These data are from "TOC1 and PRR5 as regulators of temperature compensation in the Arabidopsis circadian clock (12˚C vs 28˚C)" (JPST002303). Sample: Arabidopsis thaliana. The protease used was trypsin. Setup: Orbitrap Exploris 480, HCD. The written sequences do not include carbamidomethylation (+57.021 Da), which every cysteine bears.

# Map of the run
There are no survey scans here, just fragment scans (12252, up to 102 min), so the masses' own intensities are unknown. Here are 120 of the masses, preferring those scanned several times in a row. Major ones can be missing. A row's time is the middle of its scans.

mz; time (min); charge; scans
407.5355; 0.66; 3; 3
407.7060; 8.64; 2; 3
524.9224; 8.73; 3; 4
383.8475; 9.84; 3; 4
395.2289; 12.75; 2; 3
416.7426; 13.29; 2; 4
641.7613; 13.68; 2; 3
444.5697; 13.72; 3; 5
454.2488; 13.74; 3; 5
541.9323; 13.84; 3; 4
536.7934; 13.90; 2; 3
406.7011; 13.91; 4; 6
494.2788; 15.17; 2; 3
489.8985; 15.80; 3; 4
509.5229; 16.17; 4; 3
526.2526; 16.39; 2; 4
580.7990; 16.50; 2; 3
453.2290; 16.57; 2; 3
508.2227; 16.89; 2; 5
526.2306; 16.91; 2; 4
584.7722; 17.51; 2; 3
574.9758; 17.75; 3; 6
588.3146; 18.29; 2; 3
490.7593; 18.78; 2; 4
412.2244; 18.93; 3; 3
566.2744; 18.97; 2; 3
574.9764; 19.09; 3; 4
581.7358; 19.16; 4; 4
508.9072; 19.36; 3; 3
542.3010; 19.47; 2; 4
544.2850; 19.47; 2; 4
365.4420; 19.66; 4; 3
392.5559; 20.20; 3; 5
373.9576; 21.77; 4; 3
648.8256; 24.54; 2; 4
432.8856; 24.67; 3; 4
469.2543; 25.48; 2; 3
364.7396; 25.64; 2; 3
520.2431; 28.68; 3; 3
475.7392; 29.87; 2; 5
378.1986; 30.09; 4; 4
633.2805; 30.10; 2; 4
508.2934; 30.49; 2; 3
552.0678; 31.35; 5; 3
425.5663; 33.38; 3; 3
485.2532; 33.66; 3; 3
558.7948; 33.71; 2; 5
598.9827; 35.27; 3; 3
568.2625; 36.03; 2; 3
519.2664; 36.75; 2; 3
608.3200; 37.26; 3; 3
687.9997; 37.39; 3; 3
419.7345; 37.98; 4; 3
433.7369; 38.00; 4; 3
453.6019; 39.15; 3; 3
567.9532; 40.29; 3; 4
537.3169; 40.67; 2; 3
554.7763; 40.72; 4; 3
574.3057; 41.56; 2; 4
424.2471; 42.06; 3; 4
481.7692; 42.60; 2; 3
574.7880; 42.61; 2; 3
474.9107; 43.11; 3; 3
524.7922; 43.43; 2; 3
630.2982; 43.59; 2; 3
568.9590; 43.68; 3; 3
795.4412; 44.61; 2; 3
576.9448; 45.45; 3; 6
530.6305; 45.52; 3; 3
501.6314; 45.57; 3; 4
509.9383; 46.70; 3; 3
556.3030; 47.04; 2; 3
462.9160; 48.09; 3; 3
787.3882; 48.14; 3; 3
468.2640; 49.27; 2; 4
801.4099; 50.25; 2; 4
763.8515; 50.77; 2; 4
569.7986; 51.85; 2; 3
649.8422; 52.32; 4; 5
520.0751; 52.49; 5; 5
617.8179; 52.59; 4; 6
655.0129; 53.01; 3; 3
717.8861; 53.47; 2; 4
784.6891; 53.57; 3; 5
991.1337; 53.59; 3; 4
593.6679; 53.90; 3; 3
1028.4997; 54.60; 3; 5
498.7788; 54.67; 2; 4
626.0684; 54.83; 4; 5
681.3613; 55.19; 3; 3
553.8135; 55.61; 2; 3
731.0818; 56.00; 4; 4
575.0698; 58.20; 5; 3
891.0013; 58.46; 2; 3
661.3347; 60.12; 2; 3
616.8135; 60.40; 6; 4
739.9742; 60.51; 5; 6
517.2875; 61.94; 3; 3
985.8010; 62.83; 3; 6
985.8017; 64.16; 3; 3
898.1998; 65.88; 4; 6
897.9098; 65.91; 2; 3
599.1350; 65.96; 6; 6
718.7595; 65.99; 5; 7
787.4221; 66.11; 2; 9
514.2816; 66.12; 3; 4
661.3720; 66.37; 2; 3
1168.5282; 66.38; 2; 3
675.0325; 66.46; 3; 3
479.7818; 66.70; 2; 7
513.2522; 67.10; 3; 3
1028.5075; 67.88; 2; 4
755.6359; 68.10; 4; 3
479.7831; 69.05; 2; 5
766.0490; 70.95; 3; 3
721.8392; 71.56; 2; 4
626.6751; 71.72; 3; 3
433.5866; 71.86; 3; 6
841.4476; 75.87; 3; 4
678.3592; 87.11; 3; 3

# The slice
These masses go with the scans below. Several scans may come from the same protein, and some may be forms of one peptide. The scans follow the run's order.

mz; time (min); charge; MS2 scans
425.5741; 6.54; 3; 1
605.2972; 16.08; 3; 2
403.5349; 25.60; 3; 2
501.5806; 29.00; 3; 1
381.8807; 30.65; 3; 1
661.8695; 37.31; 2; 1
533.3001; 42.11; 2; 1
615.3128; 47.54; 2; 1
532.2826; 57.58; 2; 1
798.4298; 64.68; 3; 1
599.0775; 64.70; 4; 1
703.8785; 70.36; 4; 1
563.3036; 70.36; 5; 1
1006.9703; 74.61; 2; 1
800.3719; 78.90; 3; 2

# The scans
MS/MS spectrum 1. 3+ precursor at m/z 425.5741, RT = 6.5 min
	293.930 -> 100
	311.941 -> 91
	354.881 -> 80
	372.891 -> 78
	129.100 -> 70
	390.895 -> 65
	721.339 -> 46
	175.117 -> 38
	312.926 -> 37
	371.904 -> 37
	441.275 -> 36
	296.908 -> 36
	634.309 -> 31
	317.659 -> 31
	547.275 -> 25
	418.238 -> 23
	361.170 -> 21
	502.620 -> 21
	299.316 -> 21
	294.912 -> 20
Peptide: KLQALSSEDRK [0.99]
Protein: Delta-1-pyrroline-5-carboxylate synthase A (P5CSA, P54887) (or a close relative)
Peak assignments: y1-H2O 129.100, y5 2+ 317.659, y6 2+ 361.170, y3 418.238, b4 441.275, y4 547.275, y5 634.309, y6 721.339

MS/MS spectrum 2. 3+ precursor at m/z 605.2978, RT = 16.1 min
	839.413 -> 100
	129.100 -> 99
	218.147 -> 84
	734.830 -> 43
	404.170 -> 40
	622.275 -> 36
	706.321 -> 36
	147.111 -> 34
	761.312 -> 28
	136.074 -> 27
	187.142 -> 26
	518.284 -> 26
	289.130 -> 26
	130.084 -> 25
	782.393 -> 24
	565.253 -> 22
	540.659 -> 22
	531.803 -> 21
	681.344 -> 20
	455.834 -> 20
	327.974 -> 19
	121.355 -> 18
Peptide: CKANSEATLGTYKGDAK [0.99]
Protein: Fructose-bisphosphate aldolase 8, cytosolic (FBA8, Q9LF98)
Peak assignments: y1-H2O 129.100, y1-NH3 130.084, imm(Y) 136.074, y1 147.111, y2 218.147, b2 289.130, y5 518.284, y6 681.344, b7 761.312, y7 782.393, y8 839.413

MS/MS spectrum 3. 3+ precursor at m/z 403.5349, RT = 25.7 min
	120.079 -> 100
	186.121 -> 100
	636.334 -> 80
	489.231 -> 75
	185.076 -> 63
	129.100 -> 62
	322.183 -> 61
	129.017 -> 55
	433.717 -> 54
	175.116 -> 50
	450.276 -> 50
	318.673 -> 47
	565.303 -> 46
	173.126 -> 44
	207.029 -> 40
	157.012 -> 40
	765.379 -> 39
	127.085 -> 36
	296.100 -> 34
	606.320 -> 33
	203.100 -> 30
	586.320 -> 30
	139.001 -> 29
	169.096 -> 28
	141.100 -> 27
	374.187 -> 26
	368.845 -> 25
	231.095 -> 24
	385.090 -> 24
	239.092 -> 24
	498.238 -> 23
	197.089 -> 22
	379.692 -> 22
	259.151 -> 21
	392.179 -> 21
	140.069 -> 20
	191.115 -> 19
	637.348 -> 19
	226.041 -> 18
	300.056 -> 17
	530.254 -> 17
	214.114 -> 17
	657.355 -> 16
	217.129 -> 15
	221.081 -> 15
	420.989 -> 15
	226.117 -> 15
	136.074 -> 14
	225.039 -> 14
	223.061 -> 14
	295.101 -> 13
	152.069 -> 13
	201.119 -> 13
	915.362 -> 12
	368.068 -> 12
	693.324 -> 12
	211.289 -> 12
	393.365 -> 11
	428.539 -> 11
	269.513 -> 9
Peptide: NVETEADKFR [0.99]
Protein: ATP synthase subunit b, chloroplastic (atpF, P56759)
Peak assignments: imm(F) 120.079, y1 175.116, a2 186.121, b2-NH3 197.089, int ET-CO 203.100, b2 214.114, y3-NH3 2+ 217.129, int ET 231.095, y5 2+ 318.673, y2 322.183, y6-H2O 2+ 374.187, y7 2+ 433.717, y3 450.276, y8-H2O 2+ 489.231, y8 2+ 498.238, y4 565.303, y5 636.334, y6 765.379

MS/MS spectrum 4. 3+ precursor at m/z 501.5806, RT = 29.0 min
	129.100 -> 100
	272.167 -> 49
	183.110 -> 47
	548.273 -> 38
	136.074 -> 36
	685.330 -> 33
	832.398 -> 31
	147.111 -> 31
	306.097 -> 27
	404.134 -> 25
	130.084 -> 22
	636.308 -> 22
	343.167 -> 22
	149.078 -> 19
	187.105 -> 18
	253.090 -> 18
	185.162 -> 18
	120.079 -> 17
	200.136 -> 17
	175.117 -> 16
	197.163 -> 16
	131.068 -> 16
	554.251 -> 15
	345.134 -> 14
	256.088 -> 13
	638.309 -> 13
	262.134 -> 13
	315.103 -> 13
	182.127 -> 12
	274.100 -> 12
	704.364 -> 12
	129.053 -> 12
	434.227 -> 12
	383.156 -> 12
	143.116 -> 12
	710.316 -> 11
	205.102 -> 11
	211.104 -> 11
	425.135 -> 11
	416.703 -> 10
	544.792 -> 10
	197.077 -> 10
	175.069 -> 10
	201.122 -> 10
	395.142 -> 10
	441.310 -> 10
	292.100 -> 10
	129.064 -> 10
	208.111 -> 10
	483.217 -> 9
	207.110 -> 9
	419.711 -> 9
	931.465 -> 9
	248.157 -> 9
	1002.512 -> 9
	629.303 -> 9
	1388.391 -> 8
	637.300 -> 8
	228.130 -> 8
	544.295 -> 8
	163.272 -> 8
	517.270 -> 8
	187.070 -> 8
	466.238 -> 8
Peptide: QVDSAAVFHNASTR [0.99]
Protein: Delta-1-pyrroline-5-carboxylate synthase A (P5CSA, P54887) (or a close relative)
Peak assignments: imm(F) 120.079, y1 175.117, a2 200.136, b2-NH3 211.104, b2 228.130, int DSA 274.100, y6 2+ 343.167, y7 2+ 416.703, y4 434.227, y8 2+ 466.238, b5-H2O 483.217, y5 548.273, b6-H2O 554.251, y12-H2O 2+ 629.303, y12 2+ 638.309, y6 685.330, y7 832.398, y8 931.465, y9 1002.512

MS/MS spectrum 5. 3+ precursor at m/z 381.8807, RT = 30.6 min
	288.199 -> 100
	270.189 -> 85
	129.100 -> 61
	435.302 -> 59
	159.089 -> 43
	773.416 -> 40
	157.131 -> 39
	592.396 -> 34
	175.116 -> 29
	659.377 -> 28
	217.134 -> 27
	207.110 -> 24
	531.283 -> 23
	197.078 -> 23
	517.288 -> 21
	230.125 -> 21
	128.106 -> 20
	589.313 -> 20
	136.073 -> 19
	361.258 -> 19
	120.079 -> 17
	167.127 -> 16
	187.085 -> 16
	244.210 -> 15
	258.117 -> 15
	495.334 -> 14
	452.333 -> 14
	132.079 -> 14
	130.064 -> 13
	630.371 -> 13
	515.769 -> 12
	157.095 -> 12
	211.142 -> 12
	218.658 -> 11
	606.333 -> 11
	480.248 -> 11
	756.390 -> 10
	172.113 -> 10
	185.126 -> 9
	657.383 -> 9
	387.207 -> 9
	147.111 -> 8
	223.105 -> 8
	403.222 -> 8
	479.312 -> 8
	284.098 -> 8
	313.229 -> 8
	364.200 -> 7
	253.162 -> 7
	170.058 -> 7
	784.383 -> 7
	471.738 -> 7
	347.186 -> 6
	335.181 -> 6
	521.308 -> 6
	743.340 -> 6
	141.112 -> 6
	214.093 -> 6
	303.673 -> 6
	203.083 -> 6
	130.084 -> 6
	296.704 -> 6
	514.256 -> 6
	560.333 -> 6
Peptide: LAWNKQDLR [0.99]
Protein: Protein TRANSPARENT TESTA GLABRA 1 (TTG1, Q9XGN1)
Peak assignments: a2 157.131, imm(W) 159.089, y1 175.116, b2 185.126, y2-H2O 270.189, y2 288.199, y6 2+ 387.207, y3 403.222, y7-NH3 2+ 471.738, y7 2+ 480.248, y4-NH3 514.256, y8 2+ 515.769, y4 531.283, y5 659.377, y6-NH3 756.390, y6 773.416

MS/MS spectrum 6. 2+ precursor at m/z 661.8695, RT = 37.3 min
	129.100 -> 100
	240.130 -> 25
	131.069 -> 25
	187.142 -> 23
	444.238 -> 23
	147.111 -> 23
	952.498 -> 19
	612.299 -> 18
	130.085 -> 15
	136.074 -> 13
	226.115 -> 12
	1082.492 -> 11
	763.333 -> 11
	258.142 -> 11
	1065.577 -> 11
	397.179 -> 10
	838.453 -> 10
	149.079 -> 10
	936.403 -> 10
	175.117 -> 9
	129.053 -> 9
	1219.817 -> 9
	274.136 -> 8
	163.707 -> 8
Peptide: EKLNLINSTYK [0.99]
Protein: ATP synthase subunit b, chloroplastic (atpF, P56759)
Peak assignments: y1-H2O 129.100, y1-NH3 130.085, imm(Y) 136.074, y1 147.111, b2-H2O 240.130, b2 258.142, y5 612.299, y7 838.453, y8 952.498, y9 1065.577

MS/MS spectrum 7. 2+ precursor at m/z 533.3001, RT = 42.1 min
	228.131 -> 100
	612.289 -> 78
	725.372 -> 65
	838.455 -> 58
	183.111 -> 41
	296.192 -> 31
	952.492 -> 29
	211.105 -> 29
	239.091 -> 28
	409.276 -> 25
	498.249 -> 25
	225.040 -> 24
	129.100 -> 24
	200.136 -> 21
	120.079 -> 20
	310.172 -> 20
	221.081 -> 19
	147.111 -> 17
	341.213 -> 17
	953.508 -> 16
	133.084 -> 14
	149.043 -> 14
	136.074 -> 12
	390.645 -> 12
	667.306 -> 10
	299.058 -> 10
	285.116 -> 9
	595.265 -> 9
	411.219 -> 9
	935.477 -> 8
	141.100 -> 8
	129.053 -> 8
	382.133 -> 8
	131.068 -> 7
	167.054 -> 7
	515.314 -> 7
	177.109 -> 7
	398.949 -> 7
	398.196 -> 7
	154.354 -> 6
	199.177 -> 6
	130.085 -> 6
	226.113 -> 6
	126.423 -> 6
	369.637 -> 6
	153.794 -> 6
Compared with scan 6, the neutral mass is about 257.14 Da lighter. Recurring here: that scan's y1, y5, y7 and y8.
Peptide: LNLINSTYK [0.99]
Protein: ATP synthase subunit b, chloroplastic (atpF, P56759)
Peak assignments: y1-H2O 129.100, y1-NH3 130.085, imm(Y) 136.074, y1 147.111, a2 200.136, b2-NH3 211.105, b2 228.131, y2 310.172, b3 341.213, y3 411.219, y4 498.249, y5-NH3 595.265, y5 612.289, y6 725.372, y7 838.455, y8-NH3 935.477, y8 952.492

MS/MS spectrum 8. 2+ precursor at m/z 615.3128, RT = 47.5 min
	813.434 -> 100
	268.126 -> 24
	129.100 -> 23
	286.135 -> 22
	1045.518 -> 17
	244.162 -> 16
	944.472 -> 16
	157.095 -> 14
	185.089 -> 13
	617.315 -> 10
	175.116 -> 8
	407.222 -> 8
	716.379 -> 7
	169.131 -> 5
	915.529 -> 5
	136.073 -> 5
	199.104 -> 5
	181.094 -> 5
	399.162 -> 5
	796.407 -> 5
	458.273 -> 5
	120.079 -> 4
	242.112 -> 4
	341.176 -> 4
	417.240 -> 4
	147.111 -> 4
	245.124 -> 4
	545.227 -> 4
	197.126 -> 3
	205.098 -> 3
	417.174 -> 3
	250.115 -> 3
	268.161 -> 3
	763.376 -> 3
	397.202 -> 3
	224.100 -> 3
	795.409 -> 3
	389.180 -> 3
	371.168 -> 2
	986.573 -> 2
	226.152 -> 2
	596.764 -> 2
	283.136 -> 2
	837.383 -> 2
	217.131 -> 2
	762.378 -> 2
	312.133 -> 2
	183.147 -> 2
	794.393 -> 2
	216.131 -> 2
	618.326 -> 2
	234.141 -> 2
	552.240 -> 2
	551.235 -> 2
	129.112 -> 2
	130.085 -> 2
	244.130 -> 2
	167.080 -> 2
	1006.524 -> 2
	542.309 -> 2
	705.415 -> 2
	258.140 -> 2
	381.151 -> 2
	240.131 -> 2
Peptide: SPTMPVAELER [0.99]
Protein: Protein TRANSPARENT TESTA GLABRA 1 (TTG1, Q9XGN1)
Peak assignments: imm(R) 129.112, a2 157.095, b2-H2O 167.080, int PV-CO 169.131, y1 175.116, int PT-H2O 181.094, b2 185.089, int PV 197.126, int PT 199.104, a3 258.140, b3-H2O 268.126, int PVA 268.161, b3 286.135, a4 389.180, int PVAE 397.202, b4-H2O 399.162, y7 2+ 407.222, b4 417.174, y3 417.240, y5 617.315, y6 716.379, y7-NH3 796.407, y7 813.434, y8 944.472, y9 1045.518

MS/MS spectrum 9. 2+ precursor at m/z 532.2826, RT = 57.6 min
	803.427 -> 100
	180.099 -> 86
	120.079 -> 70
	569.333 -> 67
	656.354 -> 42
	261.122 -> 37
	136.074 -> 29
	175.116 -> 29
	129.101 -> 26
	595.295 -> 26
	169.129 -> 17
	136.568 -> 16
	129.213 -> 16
Peptide: LM[+15.9949]FSPPSLR [0.90]
Protein: Protein TRANSPARENT TESTA GLABRA 1 (TTG1, Q9XGN1)
Peak assignments: imm(F) 120.079, y1 175.116, b2 261.122, y5 569.333, y7 803.427

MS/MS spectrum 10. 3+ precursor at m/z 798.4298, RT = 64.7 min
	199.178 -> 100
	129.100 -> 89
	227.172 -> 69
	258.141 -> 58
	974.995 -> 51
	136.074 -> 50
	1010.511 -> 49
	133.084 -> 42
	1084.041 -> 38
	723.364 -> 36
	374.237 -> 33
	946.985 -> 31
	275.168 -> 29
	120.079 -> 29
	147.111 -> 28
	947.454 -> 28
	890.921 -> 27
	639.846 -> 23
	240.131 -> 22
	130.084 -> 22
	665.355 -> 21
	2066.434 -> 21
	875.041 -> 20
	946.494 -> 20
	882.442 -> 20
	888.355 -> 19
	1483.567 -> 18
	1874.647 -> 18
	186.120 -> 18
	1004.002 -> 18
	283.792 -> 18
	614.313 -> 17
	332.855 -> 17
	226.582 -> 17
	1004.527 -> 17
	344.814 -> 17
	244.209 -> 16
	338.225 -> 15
Peptide: LIFAGKQLEDGRTLADYNIQK [0.90]
Protein: Ubiquitin-ribosomal protein eS31y fusion protein (RPS27AB, P59232) (or a close relative)
Peak assignments: imm(F) 120.079, y1-H2O 129.100, y1-NH3 130.084, imm(Y) 136.074, y1 147.111, y3-NH3 2+ 186.120, a2 199.178, b2 227.172, y2-NH3 258.141, y2 275.168, b3 374.237, y11 2+ 639.846, y5 665.355, y15 2+ 882.442, b17 2+ 946.494, y8-NH3 947.454, y17 2+ 974.995, y18 2+ 1010.511, y19 2+ 1084.041

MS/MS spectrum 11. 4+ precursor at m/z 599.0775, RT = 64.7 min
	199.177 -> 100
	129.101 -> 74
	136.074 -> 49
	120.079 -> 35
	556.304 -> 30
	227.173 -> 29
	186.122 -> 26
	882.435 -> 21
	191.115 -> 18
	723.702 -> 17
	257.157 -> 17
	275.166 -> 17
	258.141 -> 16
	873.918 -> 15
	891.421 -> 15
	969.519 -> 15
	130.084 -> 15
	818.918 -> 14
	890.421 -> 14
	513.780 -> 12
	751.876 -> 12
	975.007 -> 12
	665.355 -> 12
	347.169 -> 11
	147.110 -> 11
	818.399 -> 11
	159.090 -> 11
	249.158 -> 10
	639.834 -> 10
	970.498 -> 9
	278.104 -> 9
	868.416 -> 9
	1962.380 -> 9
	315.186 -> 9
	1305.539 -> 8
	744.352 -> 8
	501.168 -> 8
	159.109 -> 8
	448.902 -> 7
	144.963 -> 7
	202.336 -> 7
Same neutral mass as scan 10, in a different charge state and at about the same time. Shared peaks include scan 10's b2, y1, y2, y5, y11 2+, y15 2+ and y17 2+.
Peptide: LIFAGKQLEDGRTLADYNIQK [0.90]
Protein: Ubiquitin-ribosomal protein eS31y fusion protein (RPS27AB, P59232) (or a close relative)
Peak assignments: imm(F) 120.079, y1-H2O 129.101, y1-NH3 130.084, imm(Y) 136.074, y1 147.110, int GK 186.122, a2 199.177, b2 227.173, y2-H2O 257.157, y2-NH3 258.141, y2 275.166, y11 2+ 639.834, y5 665.355, y14 2+ 818.399, y15-NH3 2+ 873.918, y15 2+ 882.435, y17 2+ 975.007

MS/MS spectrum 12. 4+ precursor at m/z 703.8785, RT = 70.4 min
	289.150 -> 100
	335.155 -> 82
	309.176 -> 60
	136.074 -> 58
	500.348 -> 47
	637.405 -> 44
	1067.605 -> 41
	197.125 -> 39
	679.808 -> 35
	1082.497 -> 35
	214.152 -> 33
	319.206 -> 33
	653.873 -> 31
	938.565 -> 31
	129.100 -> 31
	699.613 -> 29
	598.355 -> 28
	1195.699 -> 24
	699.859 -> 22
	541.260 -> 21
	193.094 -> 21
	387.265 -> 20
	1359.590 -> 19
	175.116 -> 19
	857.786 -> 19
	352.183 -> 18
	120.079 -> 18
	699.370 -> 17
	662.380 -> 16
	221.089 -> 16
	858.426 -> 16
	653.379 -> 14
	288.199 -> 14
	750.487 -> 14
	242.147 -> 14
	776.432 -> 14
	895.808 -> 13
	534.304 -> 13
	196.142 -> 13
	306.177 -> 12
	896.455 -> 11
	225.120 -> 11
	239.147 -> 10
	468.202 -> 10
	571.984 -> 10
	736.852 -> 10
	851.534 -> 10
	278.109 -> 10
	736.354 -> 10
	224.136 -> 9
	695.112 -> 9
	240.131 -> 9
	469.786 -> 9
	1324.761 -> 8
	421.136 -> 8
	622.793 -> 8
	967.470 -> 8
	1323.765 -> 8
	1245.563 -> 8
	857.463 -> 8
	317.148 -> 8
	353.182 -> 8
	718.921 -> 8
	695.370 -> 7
Peptide: QLEDGRTLADYNIQKESTLHLVLR [0.50] / QLEDGRTLADYNIQKESTLHLVIR [0.50]
The sequence fits with Ile and with Leu.
Protein: Ubiquitin-ribosomal protein eS31y fusion protein (RPS27AB, P59232) (or a close relative)
Peak assignments (best match): imm(Y) 136.074, y1 175.116, a2 214.152, b2-H2O 224.136, b2-NH3 225.120, b2 242.147, int YN 278.109, y2 288.199, y5 2+ 319.206, y3 387.265, b4-H2O 468.202, y8 2+ 469.786, y4 500.348, y9 2+ 534.304, b10-H2O 2+ 541.260, y14 3+ 571.984, y10 2+ 598.355, b11-H2O 2+ 622.793, y5 637.405, y11-H2O 2+ 653.379, y11-NH3 2+ 653.873, y11 2+ 662.380, b12-H2O 2+ 679.808, precursor-H2O 4+ 699.370, precursor-NH3 4+ 699.613, precursor-NH3 4+ iso1 699.859, y12 2+ 718.921, b13-H2O 2+ 736.354, b13-H2O 2+ iso1 736.852, y6 750.487, y7 851.534, y8 938.565, b9-NH3 967.470, y9 1067.605, b10-NH3 1082.497, y10 1195.699, b11-NH3 1245.563, y11 1323.765, y11 iso1 1324.761, b12-NH3 1359.590

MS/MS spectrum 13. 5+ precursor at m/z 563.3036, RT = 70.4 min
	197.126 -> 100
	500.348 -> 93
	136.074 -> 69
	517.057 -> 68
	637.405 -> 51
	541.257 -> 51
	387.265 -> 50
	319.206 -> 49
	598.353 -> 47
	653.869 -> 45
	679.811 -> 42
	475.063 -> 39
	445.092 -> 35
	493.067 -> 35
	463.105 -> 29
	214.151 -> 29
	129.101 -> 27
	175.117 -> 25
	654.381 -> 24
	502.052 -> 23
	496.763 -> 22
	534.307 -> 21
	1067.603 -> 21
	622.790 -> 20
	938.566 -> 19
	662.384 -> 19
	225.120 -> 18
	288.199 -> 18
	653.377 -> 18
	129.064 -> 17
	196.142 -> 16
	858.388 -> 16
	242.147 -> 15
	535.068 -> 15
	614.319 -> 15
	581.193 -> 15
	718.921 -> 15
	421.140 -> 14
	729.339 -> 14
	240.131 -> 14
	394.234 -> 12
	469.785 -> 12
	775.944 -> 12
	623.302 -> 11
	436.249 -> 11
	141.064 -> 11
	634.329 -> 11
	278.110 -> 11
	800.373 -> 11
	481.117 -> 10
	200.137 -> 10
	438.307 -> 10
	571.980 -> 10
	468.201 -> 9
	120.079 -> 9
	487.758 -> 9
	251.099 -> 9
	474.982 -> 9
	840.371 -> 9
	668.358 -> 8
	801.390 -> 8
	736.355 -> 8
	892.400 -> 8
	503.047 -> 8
Peptide: QLEDGRTLADYNIQKESTLHLVLR [0.50] / QLEDGRTLADYNIQKESTLHLVIR [0.50]
The sequence fits with Ile and with Leu.
Protein: Ubiquitin-ribosomal protein eS31y fusion protein (RPS27AB, P59232) (or a close relative)
Peak assignments (best match): imm(Y) 136.074, y1 175.117, a2 214.151, b2-NH3 225.120, b2 242.147, int YN 278.110, y2 288.199, y5 2+ 319.206, y3 387.265, b4-H2O 468.201, y8 2+ 469.785, y4 500.348, y9 2+ 534.307, b10-H2O 2+ 541.257, y14 3+ 571.980, y10 2+ 598.353, b11-H2O 2+ 622.790, y5 637.405, y11-H2O 2+ 653.377, y11-NH3 2+ 653.869, y11 2+ 662.384, b12-H2O 2+ 679.811, y12 2+ 718.921, b13-H2O 2+ 736.355, y13 2+ 775.944, b7 800.373, y8 938.566, y9 1067.603

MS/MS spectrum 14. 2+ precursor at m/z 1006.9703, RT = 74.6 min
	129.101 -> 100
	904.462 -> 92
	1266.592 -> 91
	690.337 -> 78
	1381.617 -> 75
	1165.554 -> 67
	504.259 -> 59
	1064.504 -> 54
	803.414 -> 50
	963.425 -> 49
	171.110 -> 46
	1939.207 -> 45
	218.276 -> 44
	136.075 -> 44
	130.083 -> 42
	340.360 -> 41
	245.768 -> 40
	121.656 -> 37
Peptide: LGTCSIDTTCTIWDIEK [0.99]
Protein: Protein TRANSPARENT TESTA GLABRA 1 (TTG1, Q9XGN1)
Peak assignments: y1-H2O 129.101, y1-NH3 130.083, b2 171.110, y4 504.259, y5 690.337, y6 803.414, y7 904.462, y8 1064.504, y9 1165.554, y10 1266.592, y11 1381.617

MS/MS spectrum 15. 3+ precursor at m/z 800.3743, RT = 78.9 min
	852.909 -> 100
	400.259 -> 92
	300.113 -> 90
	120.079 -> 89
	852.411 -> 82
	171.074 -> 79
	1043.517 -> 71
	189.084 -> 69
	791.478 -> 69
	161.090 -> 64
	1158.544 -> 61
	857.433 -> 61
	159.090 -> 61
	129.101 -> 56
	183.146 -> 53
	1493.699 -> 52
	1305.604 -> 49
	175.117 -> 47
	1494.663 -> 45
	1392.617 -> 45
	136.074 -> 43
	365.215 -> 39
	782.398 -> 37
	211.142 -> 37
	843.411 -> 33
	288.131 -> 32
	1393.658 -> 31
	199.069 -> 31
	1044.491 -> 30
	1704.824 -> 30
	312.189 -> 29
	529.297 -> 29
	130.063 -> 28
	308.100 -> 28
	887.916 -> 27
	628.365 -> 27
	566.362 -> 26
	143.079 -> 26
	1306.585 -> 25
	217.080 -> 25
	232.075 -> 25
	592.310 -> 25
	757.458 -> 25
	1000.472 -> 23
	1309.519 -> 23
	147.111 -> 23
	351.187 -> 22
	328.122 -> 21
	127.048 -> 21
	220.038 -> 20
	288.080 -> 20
Peptide: TSEFCAPLTSFDWNDVEPKR [0.99]
Protein: Protein TRANSPARENT TESTA GLABRA 1 (TTG1, Q9XGN1)
Peak assignments: imm(F) 120.079, imm(W) 159.090, a2 161.090, b2-H2O 171.074, y1 175.117, int PL-CO 183.146, b2 189.084, int SE-H2O 199.069, int PL 211.142, int SE 217.080, b3-H2O 300.113, int FC 308.100, int PLT 312.189, y3 400.259, y4 529.297, y5 628.365, y14-H2O 2+ 843.411, y14 2+ 852.411, y14 2+ iso1 852.909, y7 857.433, y15 2+ 887.916, y8 1043.517, y9 1158.544, y10 1305.604, y11 1392.617, y12 1493.699

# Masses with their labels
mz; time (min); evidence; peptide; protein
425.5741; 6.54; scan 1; KLQALSSEDRK; P5CSA (or a close relative)
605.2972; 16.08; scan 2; CKANSEATLGTYKGDAK; FBA8
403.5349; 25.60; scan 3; NVETEADKFR; atpF
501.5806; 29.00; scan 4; QVDSAAVFHNASTR; P5CSA (or a close relative)
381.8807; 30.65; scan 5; LAWNKQDLR; TTG1
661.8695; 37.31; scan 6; EKLNLINSTYK; atpF
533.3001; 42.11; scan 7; LNLINSTYK; atpF
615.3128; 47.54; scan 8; SPTMPVAELER; TTG1
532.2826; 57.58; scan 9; LM[+15.9949]FSPPSLR; TTG1
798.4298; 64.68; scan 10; LIFAGKQLEDGRTLADYNIQK; RPS27AB (or a close relative)
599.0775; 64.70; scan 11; LIFAGKQLEDGRTLADYNIQK; RPS27AB (or a close relative)
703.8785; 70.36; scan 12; QLEDGRTLADYNIQKESTLHLVLR (I or L uncertain); RPS27AB (or a close relative)
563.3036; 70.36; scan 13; QLEDGRTLADYNIQKESTLHLVLR (I or L uncertain); RPS27AB (or a close relative)
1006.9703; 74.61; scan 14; LGTCSIDTTCTIWDIEK; TTG1
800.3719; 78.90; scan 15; TSEFCAPLTSFDWNDVEPKR; TTG1

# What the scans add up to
- Scans 1 and 4: 2 peptides of Delta-1-pyrroline-5-carboxylate synthase A (P5CSA, P54887). These scans cover residues 308-318 and 642-655 of its 717 residues. Each could also come from a close relative.
- Scans 3, 6 and 7: 3 peptides of ATP synthase subunit b, chloroplastic (atpF, P56759). These scans cover residues 87-96 and 106-116 of its 184 residues.
- Scans 5, 8, 9, 14 and 15: 5 peptides of Protein TRANSPARENT TESTA GLABRA 1 (TTG1, Q9XGN1). These scans cover residues 82-90, 128-164, 225-233 and 252-262 of its 341 residues.
- Scans 10, 11, 12 and 13: 2 peptides of Ubiquitin-ribosomal protein eS31y fusion protein (RPS27AB, P59232). These scans cover residues 43-72 of its 157 residues. Each could also come from a close relative.